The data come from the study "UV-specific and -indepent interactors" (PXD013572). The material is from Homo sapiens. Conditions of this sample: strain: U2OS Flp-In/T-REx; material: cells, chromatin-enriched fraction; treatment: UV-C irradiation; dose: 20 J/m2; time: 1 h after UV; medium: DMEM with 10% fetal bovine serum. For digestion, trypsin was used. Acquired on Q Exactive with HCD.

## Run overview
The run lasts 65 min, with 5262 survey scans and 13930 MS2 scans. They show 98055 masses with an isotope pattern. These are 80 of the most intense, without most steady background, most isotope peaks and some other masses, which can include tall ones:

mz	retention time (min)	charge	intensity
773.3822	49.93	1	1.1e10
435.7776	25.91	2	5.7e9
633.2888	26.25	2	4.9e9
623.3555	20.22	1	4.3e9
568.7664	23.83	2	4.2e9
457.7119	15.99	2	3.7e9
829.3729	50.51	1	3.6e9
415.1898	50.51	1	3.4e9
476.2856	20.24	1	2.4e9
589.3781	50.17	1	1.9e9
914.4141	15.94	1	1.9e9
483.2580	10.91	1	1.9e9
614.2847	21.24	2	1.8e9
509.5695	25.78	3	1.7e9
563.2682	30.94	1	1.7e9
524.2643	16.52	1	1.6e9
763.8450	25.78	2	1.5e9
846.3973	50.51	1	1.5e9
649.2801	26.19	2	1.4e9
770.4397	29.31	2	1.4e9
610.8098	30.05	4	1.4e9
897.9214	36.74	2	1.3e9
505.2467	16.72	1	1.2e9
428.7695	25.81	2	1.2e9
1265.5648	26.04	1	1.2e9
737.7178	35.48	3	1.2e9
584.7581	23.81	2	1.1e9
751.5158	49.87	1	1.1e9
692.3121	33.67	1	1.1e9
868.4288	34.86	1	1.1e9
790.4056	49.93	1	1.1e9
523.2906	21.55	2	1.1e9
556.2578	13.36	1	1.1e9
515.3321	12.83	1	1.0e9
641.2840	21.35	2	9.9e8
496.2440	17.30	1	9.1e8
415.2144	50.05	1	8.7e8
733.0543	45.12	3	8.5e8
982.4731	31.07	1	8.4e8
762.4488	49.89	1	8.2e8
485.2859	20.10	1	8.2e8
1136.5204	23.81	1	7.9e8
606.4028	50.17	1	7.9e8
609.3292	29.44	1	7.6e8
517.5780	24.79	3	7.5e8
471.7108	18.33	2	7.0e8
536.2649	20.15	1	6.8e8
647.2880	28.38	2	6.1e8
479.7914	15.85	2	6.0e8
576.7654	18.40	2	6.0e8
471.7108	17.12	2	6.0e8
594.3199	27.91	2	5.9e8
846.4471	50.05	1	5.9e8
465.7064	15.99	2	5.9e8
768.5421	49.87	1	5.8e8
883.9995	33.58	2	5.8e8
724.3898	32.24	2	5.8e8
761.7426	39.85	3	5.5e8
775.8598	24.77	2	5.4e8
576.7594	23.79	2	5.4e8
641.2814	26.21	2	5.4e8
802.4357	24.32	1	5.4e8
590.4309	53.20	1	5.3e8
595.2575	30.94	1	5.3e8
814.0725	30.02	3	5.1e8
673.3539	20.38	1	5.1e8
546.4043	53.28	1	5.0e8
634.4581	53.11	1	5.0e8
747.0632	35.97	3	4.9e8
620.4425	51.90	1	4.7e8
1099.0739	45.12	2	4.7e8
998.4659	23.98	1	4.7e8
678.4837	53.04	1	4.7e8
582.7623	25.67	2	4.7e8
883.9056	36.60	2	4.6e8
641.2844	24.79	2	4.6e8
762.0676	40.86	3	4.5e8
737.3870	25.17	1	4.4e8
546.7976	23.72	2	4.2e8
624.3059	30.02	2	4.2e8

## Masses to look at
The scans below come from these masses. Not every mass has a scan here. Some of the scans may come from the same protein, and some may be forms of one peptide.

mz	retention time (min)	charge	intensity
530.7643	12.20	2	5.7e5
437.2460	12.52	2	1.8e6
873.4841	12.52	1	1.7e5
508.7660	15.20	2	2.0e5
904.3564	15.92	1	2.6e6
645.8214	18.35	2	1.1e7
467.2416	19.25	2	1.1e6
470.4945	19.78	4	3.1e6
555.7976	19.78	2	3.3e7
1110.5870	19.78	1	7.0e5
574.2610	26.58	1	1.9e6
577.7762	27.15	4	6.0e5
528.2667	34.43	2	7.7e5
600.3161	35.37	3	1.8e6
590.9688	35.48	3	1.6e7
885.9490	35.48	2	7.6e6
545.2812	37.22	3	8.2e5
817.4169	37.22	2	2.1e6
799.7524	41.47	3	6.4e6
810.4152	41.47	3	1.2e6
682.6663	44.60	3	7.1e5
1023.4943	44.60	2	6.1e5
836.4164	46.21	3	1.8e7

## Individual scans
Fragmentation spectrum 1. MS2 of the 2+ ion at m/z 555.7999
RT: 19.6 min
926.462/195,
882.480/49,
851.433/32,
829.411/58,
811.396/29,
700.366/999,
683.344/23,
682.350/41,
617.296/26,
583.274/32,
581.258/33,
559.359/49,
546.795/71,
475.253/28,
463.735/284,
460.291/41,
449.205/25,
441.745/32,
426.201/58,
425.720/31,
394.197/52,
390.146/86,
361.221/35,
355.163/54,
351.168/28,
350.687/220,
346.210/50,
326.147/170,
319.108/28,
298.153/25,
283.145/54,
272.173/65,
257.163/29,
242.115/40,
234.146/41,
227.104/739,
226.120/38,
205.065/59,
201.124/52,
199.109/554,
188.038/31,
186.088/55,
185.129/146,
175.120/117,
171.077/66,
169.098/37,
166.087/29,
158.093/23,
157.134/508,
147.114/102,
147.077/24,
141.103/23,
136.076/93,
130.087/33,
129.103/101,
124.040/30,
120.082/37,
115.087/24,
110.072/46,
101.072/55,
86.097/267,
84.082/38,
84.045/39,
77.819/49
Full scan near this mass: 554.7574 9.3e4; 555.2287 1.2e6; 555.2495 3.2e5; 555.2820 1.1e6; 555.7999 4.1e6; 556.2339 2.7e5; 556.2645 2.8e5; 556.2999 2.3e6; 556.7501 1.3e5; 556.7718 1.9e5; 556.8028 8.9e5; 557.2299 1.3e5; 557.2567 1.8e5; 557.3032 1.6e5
Possible peptides:
  ALPEPQEAQK, 99%
Assigned peaks: 84.045 imm. E-H2O | 84.082 imm. K-NH3 | 86.097 imm. L/I | 101.072 imm. Q | 129.103 y1-H2O | 130.087 y1-NH3 | 147.114 y1 | 157.134 a2 | 185.129 b2 | 199.109 int PE-CO | 226.120 int PQ | 227.104 int PE | 257.163 y2-H2O | 346.210 y3 | 350.687 y6++ | 355.163 int EPQ | 426.201 int PQEA | 463.735 y8++ | 475.253 y4 | 546.795 precursor-H2O++ | 581.258 int PEPQE | 682.350 y6-H2O | 683.344 y6-NH3 | 700.366 y6 | 811.396 y7-H2O | 829.411 y7 | 926.462 y8

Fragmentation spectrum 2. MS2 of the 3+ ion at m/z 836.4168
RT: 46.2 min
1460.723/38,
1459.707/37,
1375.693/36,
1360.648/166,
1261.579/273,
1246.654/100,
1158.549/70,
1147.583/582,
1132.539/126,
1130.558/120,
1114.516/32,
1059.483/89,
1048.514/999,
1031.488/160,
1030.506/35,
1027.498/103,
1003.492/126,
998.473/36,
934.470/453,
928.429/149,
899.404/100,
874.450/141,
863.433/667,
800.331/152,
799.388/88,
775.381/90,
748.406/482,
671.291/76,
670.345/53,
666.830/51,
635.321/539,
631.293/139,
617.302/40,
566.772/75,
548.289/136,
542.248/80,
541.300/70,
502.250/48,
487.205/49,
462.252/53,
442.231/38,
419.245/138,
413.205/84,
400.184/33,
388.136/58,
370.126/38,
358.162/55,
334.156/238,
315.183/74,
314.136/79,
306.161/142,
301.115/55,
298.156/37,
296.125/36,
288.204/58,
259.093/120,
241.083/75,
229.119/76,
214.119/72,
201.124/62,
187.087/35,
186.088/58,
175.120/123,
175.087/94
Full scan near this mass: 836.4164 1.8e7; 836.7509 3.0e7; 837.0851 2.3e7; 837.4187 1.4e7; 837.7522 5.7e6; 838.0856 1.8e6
Possible peptides:
  FWKPSEVEEEVVNADISEMLR, 99%
Assigned peaks: 175.120 y1 | 186.088 int NA | 201.124 int IS | 214.119 int VN | 229.119 int EV | 241.083 int EE-H2O | 259.093 int EE | 288.204 y2 | 296.125 int PSE-H2O | 301.115 int NAD | 306.161 a2 | 314.136 int PSE | 315.183 int WK | 334.156 b2 | 358.162 int EVE | 370.126 int EEE-H2O | 388.136 int EEE | 400.184 int VNAD | 413.205 int PSEV | 419.245 y3 | 442.231 int KPSE | 462.252 b3 | 487.205 int EVEE | 502.250 b8++ | 541.300 b4-H2O | 542.248 int PSEVE | 548.289 y4 | 566.772 b9++ | 631.293 b10++ | 635.321 y5 | 671.291 int PSEVEE | 748.406 y6 | 775.381 b6 | 863.433 y7 | 874.450 b7 | 934.470 y8 | 1003.492 b8 | 1030.506 y9-H2O | 1031.488 y9-NH3 | 1048.514 y9 | 1114.516 b9-H2O | 1130.558 y10-NH3 | 1132.539 b9 | 1147.583 y10 | 1158.549 b20-NH3++ | 1246.654 y11 | 1261.579 b10 | 1360.648 b11 | 1375.693 y12 | 1459.707 b12 | 1460.723 b12 iso1

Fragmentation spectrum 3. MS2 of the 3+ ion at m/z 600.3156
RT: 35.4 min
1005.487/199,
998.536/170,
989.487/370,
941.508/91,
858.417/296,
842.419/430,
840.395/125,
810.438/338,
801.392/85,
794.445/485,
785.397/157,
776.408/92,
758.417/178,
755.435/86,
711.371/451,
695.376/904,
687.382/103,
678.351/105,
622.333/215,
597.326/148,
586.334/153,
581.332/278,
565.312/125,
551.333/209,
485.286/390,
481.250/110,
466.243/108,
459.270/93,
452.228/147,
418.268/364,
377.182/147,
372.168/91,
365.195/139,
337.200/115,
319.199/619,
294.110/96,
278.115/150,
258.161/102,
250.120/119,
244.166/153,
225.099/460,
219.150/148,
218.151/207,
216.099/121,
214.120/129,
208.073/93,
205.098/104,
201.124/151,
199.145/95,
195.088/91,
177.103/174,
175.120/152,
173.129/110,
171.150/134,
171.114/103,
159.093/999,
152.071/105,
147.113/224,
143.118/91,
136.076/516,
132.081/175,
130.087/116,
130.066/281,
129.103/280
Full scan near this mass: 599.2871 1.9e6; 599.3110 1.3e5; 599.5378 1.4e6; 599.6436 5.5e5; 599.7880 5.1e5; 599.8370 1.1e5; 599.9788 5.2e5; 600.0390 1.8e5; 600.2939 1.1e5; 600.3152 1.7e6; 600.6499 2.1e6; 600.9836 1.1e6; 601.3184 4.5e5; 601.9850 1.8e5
Possible peptides: no peptide assigned

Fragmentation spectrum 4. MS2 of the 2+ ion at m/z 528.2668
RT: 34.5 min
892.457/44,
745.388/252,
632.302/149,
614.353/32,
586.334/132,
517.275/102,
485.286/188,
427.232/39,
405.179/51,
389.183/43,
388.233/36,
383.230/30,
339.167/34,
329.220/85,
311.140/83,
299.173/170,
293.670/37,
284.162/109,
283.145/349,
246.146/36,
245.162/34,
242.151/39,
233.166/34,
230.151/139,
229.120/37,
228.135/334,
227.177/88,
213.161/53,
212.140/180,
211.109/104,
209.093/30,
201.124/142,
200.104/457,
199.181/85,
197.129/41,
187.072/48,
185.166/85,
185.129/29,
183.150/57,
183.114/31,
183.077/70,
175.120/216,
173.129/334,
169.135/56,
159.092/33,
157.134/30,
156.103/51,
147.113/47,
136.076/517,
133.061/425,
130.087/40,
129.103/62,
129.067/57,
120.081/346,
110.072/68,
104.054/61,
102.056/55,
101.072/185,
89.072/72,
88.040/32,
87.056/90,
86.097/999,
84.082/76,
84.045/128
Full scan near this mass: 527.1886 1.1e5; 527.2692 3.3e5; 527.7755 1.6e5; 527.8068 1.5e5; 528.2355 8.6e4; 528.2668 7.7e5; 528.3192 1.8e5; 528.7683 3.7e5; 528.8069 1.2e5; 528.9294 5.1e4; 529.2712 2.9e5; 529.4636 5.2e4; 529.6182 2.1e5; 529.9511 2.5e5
Possible peptides:
  YFLDNLDR, 99%
Assigned peaks: 86.097 imm. L/I | 87.056 imm. N | 88.040 imm. D | 120.081 imm. F | 136.076 imm. Y | 175.120 y1 | 283.145 a2 | 311.140 b2 | 517.275 y4 | 632.302 y5 | 745.388 y6 | 892.457 y7

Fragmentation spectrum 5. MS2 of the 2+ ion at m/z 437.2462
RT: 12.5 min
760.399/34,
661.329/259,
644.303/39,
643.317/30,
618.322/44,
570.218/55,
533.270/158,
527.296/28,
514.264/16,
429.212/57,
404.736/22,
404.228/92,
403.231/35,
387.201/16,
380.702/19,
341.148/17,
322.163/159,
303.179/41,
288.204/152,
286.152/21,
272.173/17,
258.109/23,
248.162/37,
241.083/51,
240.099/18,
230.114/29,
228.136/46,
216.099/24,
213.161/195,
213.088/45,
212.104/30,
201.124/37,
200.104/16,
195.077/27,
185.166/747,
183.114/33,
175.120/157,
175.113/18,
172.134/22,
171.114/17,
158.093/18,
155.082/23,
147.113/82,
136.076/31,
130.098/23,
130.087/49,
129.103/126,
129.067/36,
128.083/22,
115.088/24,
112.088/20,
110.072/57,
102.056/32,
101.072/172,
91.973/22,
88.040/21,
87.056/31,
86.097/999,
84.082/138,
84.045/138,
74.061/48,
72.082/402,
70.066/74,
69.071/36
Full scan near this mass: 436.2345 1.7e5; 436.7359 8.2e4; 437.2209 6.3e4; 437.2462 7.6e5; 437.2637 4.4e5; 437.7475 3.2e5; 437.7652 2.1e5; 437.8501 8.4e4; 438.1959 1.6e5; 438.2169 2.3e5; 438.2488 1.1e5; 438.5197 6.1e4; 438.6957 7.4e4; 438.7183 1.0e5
Possible peptides:
  IVQETQR, 99%
Assigned peaks: 72.082 imm. V | 74.061 imm. T | 84.045 imm. E-H2O | 86.097 imm. L/I | 101.072 imm. Q | 102.056 imm. E | 112.088 imm. R-NH3 | 158.093 y1-NH3 | 175.120 y1 | 185.166 a2 | 212.104 int TQ-H2O | 213.161 b2 | 228.136 int VQ | 230.114 int TQ | 240.099 int QE-H2O | 258.109 int QE | 286.152 y2-NH3 | 303.179 y2 | 322.163 y5-H2O++ | 380.702 y6++ | 387.201 y3-NH3 | 404.228 y3 | 533.270 y4 | 643.317 y5-H2O | 644.303 y5-NH3 | 661.329 y5 | 760.399 y6

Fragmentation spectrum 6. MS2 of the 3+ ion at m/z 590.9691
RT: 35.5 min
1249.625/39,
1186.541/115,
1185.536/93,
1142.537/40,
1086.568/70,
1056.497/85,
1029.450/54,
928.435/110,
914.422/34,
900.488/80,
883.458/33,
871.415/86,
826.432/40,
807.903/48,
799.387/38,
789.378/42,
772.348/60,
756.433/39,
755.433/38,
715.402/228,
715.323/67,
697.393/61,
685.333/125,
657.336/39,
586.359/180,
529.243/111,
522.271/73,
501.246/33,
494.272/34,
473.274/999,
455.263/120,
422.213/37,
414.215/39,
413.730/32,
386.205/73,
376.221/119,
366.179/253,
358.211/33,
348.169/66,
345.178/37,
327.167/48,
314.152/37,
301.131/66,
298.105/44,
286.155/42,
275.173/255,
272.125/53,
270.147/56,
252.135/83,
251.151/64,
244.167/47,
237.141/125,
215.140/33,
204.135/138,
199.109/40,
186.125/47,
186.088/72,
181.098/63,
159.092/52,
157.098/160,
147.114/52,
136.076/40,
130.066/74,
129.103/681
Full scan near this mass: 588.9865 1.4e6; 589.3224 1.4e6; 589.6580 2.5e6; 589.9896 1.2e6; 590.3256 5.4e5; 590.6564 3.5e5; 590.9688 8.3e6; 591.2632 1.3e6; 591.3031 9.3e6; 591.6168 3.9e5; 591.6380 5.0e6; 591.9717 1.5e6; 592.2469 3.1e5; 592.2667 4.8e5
Possible peptides:
  GVDLHYWGQELPTAGK, 99%
Assigned peaks: 129.103 a2 | 136.076 imm. Y | 147.114 y1 | 157.098 b2 | 159.092 imm. W | 181.098 int PT-H2O | 186.088 int GQ | 186.125 y2-H2O | 199.109 int PT | 204.135 y2 | 237.141 y5++ | 251.151 int LH | 252.135 int PTA-H2O | 270.147 int PTA | 272.125 b3 | 275.173 y3 | 301.131 int HY | 327.167 int PTAG | 358.211 y4-H2O | 366.179 int DLH | 376.221 y4 | 414.215 int LHY | 455.263 y5-H2O | 473.274 y5 | 494.272 a5 | 522.271 b5 | 529.243 int DLHY | 586.359 y6 | 657.336 a6 | 685.333 b6 | 697.393 y7-H2O | 715.402 y7 | 799.387 y14-NH3++ | 807.903 y14++ | 826.432 y8-NH3 | 871.415 b7 | 883.458 y9-NH3 | 900.488 y9 | 928.435 b8 | 1056.497 b9 | 1086.568 y10 | 1185.536 b10 | 1186.541 b10 iso1 | 1249.625 y11

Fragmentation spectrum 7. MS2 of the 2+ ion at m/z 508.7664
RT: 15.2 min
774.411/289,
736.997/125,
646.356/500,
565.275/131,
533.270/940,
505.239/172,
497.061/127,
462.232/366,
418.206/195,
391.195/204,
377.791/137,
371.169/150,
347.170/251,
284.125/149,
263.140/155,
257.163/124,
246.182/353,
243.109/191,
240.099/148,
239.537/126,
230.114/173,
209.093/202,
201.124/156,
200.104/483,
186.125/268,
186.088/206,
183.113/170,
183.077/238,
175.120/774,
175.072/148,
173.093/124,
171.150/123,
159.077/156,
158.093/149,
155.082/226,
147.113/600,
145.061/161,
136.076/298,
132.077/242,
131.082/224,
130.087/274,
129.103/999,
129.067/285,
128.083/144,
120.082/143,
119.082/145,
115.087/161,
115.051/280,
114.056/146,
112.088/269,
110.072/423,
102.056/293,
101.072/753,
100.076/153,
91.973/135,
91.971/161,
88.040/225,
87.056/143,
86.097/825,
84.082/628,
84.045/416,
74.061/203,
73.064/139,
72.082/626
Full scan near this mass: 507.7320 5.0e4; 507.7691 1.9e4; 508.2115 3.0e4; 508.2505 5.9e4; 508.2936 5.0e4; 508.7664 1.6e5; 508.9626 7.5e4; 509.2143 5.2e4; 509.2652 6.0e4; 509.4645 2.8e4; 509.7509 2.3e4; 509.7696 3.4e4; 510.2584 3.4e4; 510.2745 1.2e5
Possible peptides:
  GGQQLAASER, 99%
Assigned peaks: 84.045 imm. E-H2O | 86.097 imm. L/I | 87.056 a2 | 101.072 imm. Q | 102.056 imm. E | 112.088 imm. R-NH3 | 115.051 b2 | 158.093 y1-NH3 | 175.120 y1 | 230.114 int AAS | 243.109 b3 | 371.169 b4 | 391.195 y3 | 462.232 y4 | 533.270 y5 | 646.356 y6 | 774.411 y7

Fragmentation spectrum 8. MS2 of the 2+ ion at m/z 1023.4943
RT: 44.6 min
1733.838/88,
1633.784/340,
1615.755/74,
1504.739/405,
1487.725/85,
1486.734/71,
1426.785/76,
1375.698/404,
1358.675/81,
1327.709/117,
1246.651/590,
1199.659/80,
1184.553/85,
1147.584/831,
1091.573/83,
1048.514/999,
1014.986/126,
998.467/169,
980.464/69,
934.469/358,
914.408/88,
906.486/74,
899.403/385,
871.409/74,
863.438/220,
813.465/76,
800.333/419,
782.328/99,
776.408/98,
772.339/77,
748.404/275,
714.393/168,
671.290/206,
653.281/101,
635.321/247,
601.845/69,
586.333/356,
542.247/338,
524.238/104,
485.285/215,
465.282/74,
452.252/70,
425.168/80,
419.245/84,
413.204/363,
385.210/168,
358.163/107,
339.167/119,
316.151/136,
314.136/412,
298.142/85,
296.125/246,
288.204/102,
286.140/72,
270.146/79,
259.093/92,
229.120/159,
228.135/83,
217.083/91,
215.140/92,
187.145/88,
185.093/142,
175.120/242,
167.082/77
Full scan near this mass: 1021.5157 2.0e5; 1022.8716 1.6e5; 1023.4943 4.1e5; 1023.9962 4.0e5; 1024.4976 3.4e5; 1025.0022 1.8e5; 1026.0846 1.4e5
Relative to scan 2, the neutral mass is about 461.25 Da lighter. Shared peaks include scan 2's y5, y6, y7, y8, y9, y10, y11 and y12. Shifted by that mass: that scan's b7 to 413.204 (b4 here), b8 to 542.247 (b5 here), b9 to 671.290 (b6 here), b10 to 800.333 (b7 here), b11 to 899.403 (b8 here).
Possible peptides:
  PSEVEEEVVNADISEMLR, 99%
Assigned peaks: 167.082 b2-H2O | 175.120 y1 | 185.093 b2 | 217.083 int SE | 229.120 int EV | 259.093 int EE | 286.140 a3 | 288.204 y2 | 296.125 b3-H2O | 298.142 int SEV-H2O | 314.136 b3 | 316.151 int SEV | 358.163 int EVE | 385.210 a4 | 413.204 b4 | 419.245 y3 | 524.238 b5-H2O | 542.247 b5 | 635.321 y5 | 653.281 b6-H2O | 671.290 b6 | 748.404 y6 | 772.339 a7 | 782.328 b7-H2O | 800.333 b7 | 863.438 y7 | 871.409 a8 | 899.403 b8 | 934.469 y8 | 980.464 b9-H2O | 998.467 b9 | 1014.986 precursor-NH3++ | 1048.514 y9 | 1147.584 y10 | 1246.651 y11 | 1358.675 y12-NH3 | 1375.698 y12 | 1486.734 y13-H2O | 1487.725 y13-H2O iso1 | 1504.739 y13 | 1633.784 y14

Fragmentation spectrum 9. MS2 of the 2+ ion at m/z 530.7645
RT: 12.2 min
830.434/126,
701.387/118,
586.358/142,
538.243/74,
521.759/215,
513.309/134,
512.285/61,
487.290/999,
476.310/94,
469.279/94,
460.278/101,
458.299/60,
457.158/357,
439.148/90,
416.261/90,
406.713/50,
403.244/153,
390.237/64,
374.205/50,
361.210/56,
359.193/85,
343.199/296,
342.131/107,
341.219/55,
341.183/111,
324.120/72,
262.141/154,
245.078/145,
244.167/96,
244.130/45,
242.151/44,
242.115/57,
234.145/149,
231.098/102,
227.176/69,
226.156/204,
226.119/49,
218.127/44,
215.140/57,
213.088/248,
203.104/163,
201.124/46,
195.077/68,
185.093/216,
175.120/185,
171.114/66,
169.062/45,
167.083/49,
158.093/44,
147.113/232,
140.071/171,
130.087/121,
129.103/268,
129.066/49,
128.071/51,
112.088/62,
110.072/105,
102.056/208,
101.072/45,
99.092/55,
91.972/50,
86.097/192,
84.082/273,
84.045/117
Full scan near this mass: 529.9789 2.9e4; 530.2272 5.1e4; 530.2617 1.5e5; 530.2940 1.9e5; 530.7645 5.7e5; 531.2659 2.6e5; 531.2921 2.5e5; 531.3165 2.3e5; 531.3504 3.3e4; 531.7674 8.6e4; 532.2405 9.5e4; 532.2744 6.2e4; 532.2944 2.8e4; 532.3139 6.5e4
Possible peptides:
  ETEDVPKDK, 99%
Assigned peaks: 84.045 imm. E-H2O | 84.082 imm. K-NH3 | 102.056 a1 | 129.103 y1-H2O | 130.087 y1-NH3 | 147.113 y1 | 203.104 a2 | 213.088 b2-H2O | 226.156 int PK | 231.098 b2 | 244.130 y2-H2O | 245.078 int ED | 262.141 y2 | 341.183 int PKD | 342.131 b3-H2O | 390.237 y3 | 406.713 y7-H2O++ | 457.158 b4-H2O | 469.279 y4-H2O | 487.290 y4 | 521.759 precursor-H2O++ | 586.358 y5 | 701.387 y6 | 830.434 y7

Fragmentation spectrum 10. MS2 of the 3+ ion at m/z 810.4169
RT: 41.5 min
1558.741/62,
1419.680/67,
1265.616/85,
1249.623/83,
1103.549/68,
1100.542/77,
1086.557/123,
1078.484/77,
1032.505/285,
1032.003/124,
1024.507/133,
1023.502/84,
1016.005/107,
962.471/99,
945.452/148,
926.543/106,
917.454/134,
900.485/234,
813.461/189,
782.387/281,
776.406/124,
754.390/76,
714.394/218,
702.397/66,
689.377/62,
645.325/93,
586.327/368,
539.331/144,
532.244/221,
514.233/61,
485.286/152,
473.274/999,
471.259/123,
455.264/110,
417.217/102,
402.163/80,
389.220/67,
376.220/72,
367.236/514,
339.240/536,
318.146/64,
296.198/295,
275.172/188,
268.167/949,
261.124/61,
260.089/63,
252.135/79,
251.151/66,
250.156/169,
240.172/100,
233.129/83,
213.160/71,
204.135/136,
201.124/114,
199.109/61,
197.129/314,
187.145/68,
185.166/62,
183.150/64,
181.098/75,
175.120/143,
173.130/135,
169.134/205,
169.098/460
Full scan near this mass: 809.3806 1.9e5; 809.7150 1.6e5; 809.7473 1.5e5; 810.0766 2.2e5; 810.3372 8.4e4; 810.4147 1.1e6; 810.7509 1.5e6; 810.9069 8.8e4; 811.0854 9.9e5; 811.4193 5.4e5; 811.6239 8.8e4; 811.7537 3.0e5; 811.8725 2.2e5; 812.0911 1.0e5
Possible peptides: none found

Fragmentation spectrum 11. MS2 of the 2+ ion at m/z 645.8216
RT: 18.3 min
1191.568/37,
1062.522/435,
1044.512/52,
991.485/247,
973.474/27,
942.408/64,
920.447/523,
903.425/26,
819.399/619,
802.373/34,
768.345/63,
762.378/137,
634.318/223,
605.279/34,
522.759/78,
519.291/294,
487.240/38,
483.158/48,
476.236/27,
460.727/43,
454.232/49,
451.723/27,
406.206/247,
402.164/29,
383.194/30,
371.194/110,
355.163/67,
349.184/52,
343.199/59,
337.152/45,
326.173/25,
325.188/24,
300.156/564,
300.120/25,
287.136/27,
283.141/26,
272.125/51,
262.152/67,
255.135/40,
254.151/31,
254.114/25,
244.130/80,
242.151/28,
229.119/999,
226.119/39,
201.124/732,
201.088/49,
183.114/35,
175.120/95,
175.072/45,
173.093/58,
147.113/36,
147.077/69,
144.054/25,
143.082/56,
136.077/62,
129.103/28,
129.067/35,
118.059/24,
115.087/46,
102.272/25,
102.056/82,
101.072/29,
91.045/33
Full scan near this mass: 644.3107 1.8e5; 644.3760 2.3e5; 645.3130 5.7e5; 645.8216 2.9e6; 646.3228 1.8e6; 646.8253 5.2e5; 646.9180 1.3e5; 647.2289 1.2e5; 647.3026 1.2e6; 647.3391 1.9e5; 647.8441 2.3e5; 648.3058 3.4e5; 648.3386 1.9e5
Possible peptides:
  VEAATGQDLGSSR, 99%
Assigned peaks: 101.072 imm. Q | 102.056 imm. E | 115.087 int AA-CO | 143.082 int AA | 147.077 int SS-CO | 173.093 int AT | 175.072 int SS | 175.120 y1 | 201.088 int EA | 201.124 a2 | 226.119 int AAT-H2O | 229.119 b2 | 244.130 int AAT | 254.114 int EAA-H2O | 262.152 y2 | 272.125 int EAA | 287.136 int TGQ | 300.156 b3 | 343.199 a4 | 349.184 y3 | 371.194 b4 | 402.164 int TGQD | 406.206 y4 | 451.723 y9-H2O++ | 454.232 b5-H2O | 460.727 y9++ | 487.240 y10-H2O++ | 519.291 y5 | 522.759 y11-H2O++ | 634.318 y6 | 762.378 y7 | 802.373 y8-NH3 | 819.399 y8 | 903.425 y9-NH3 | 920.447 y9 | 973.474 y10-H2O | 991.485 y10 | 1044.512 y11-H2O | 1062.522 y11 | 1191.568 y12

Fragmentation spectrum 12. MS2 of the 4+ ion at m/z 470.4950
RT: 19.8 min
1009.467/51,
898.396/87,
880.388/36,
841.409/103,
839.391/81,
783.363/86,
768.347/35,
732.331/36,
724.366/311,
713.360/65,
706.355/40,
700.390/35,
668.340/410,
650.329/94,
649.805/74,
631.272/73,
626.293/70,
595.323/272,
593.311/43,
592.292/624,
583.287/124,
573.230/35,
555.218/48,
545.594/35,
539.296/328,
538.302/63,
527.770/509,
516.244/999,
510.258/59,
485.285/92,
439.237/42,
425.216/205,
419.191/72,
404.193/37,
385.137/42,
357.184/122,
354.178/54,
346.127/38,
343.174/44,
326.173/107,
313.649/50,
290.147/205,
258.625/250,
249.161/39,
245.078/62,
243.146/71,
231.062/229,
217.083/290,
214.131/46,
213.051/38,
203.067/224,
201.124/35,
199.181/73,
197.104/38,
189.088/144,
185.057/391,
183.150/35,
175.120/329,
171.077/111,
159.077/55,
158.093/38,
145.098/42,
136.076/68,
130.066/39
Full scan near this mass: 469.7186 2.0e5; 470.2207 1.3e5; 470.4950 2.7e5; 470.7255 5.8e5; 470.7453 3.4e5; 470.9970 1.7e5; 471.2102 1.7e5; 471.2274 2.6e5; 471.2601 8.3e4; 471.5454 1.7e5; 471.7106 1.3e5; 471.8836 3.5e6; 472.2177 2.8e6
Possible peptides:
  IVPRDDEGRPLDPEDR, 99%
Assigned peaks: 158.093 y1-NH3 | 175.120 y1 | 258.625 y4++ | 290.147 y2 | 326.173 int PLD | 343.174 int EGR | 419.191 y3 | 516.244 y4 | 527.770 y9++ | 583.287 y10-H2O++ | 592.292 y10++ | 631.272 y5 | 649.805 y11++ | 841.409 y7

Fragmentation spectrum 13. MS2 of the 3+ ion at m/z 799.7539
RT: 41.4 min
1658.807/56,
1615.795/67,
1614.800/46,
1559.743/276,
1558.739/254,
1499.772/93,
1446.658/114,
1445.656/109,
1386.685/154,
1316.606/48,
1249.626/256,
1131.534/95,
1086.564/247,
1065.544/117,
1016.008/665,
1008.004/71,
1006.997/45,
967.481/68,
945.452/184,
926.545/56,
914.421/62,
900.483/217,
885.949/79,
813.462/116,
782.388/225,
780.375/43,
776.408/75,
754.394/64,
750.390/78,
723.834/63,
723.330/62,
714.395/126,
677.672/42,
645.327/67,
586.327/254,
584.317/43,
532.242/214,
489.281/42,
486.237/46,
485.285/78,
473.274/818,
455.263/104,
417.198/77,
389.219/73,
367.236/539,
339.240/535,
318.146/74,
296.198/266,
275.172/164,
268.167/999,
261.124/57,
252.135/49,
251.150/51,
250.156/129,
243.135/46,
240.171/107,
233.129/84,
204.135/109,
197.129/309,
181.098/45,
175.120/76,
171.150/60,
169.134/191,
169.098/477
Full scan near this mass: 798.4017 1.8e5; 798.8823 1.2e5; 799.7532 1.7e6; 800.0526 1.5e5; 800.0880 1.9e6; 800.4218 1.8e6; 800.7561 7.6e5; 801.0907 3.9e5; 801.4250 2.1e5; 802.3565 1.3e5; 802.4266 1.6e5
Relative to scan 6, the neutral mass is about 626.35 Da heavier. The peaks in common include scan 6's y2, y3, y5, y9, y10 and y11.
Possible peptides:
  APVVPYGVDLHYWGQELPTAGK, 99%
Assigned peaks: 169.098 b2 | 169.134 int PV-CO | 197.129 int PV | 204.135 y2 | 233.129 int PY-CO | 240.171 a3 | 243.135 int EL | 250.156 b3-H2O | 251.150 int LH | 261.124 int PY | 268.167 b3 | 275.172 y3 | 296.198 int PVV | 318.146 int PYG | 339.240 a4 | 367.236 b4 | 455.263 y5-H2O | 473.274 y5 | 532.242 int PYGVD | 645.327 int PYGVDL | 750.390 y13++ | 885.949 y16++ | 900.483 y9 | 967.481 y17++ | 1006.997 y18-H2O++ | 1016.008 y18++ | 1065.544 y19++ | 1086.564 y10 | 1249.626 y11 | 1386.685 y12 | 1499.772 y13 | 1614.800 y14 | 1615.795 y14 iso1

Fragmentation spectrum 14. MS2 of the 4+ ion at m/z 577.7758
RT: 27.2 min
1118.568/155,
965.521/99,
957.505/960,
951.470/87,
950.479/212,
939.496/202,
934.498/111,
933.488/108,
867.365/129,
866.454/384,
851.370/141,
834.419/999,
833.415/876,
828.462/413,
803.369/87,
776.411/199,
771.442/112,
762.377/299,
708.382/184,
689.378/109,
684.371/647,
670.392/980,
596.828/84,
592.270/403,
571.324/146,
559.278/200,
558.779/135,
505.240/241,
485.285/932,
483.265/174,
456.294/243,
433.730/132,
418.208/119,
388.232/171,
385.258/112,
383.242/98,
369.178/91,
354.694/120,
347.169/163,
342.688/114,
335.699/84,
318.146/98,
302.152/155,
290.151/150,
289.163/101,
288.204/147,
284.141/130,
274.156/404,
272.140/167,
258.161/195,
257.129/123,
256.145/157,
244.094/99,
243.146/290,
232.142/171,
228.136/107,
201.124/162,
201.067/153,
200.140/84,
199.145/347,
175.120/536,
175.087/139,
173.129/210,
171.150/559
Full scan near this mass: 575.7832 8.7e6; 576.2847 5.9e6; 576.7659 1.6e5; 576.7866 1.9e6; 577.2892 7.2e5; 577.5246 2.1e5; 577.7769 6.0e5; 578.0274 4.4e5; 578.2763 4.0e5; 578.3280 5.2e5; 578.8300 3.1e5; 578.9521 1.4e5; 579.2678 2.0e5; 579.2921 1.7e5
Possible peptides:
  M[Dioxidation]HDLNTDQENLVGTHDAPIR, 85%
Assigned peaks: 175.120 y1 | 288.204 y2 | 354.694 y6++ | 385.258 y3 | 433.730 y8++ | 456.294 y4 | 483.265 y9++ | 571.324 y5 | 596.828 y11++ | 708.382 y6 | 833.415 y15++ | 866.454 y8 | 965.521 y9

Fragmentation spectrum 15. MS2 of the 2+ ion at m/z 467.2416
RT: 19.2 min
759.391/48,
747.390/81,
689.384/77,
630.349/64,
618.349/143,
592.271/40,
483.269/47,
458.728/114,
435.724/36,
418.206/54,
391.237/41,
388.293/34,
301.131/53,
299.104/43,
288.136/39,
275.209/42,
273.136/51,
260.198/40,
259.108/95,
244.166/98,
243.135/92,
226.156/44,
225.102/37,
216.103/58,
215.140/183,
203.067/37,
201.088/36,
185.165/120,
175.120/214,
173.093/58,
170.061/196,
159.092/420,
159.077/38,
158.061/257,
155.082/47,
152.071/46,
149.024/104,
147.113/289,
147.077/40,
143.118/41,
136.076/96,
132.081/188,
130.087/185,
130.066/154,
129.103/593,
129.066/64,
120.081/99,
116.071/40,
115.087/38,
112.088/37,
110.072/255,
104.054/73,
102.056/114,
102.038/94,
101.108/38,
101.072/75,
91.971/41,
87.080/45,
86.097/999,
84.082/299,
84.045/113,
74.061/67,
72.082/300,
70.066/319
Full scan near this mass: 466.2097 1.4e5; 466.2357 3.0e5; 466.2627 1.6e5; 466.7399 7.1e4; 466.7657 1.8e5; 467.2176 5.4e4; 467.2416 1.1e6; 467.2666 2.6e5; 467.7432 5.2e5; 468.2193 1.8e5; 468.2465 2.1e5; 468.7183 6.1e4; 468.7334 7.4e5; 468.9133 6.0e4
Possible peptides:
  WEDDLKK, 99%
Assigned peaks: 84.045 imm. E-H2O | 84.082 imm. K-NH3 | 86.097 imm. L/I | 101.108 imm. K | 102.056 imm. E | 129.103 y1-H2O | 130.087 y1-NH3 | 147.113 y1 | 159.092 imm. W | 275.209 y2 | 288.136 a2 | 388.293 y3 | 458.728 precursor-NH3++ | 618.349 y5 | 747.390 y6

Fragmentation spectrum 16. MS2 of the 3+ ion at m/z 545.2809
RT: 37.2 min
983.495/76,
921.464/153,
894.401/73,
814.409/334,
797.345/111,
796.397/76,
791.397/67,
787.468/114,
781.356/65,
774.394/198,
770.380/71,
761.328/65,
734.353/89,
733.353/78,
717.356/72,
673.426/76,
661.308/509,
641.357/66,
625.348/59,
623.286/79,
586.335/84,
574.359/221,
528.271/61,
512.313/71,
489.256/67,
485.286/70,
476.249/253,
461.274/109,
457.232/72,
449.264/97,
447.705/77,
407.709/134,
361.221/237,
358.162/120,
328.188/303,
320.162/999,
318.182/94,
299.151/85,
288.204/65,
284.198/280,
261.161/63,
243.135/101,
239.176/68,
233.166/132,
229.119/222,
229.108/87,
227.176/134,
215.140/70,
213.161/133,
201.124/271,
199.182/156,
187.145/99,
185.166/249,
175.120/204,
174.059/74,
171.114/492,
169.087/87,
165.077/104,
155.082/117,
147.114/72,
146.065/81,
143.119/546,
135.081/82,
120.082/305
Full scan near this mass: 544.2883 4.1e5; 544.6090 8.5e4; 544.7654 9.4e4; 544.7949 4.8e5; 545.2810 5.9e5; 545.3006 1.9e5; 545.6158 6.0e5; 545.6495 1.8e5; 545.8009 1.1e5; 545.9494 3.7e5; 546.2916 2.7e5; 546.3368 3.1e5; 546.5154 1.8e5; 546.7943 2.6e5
Possible peptides:
  AVLVDLEPGTM[Dioxidation]DSVR, 85%
Assigned peaks: 143.119 a2 | 171.114 b2 | 175.120 y1 | 284.198 b3 | 328.188 int LVD | 358.162 int DLE | 361.221 y3 | 447.705 y8++ | 457.232 int VDLE | 476.249 y4 | 797.345 y7 | 894.401 y8

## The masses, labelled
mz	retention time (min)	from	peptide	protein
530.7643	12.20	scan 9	ETEDVPKDK	RNMT
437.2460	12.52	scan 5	IVQETQR	MISP (or a close relative)
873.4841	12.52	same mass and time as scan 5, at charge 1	IVQETQR	MISP (or a close relative)
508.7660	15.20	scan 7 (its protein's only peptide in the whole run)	GGQQLAASER	OBSL1 (rests on one peptide)
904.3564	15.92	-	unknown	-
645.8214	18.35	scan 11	VEAATGQDLGSSR	UVSSA
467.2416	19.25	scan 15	WEDDLKK	PPP1R12A
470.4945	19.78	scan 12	IVPRDDEGRPLDPEDR	UVSSA
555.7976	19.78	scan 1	ALPEPQEAQK	UVSSA
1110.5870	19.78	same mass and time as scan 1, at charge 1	ALPEPQEAQK	UVSSA
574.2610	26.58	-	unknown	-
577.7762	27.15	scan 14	M[Dioxidation]HDLNTDQENLVGTHDAPIR	BUB3
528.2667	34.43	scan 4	YFLDNLDR	GNA12
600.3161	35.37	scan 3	unknown	-
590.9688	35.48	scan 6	GVDLHYWGQELPTAGK	UVSSA
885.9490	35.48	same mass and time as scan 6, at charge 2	GVDLHYWGQELPTAGK	UVSSA
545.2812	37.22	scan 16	AVLVDLEPGTM[Dioxidation]DSVR	TUBB4B (or a close relative)
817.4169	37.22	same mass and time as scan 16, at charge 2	AVLVDLEPGTM[Dioxidation]DSVR	TUBB4B (or a close relative)
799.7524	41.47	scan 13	APVVPYGVDLHYWGQELPTAGK	UVSSA
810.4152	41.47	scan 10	unknown	-
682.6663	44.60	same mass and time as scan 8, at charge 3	PSEVEEEVVNADISEMLR	UVSSA
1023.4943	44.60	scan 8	PSEVEEEVVNADISEMLR	UVSSA
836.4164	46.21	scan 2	FWKPSEVEEEVVNADISEMLR	UVSSA

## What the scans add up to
- Scans 1, 2, 6, 8, 11, 12 and 13: 7 peptides of UV-stimulated scaffold protein A (UVSSA, Q2YD98). These scans cover residues 482-491, 499-520, 530-550, 591-606 and 631-643 of its 709 residues.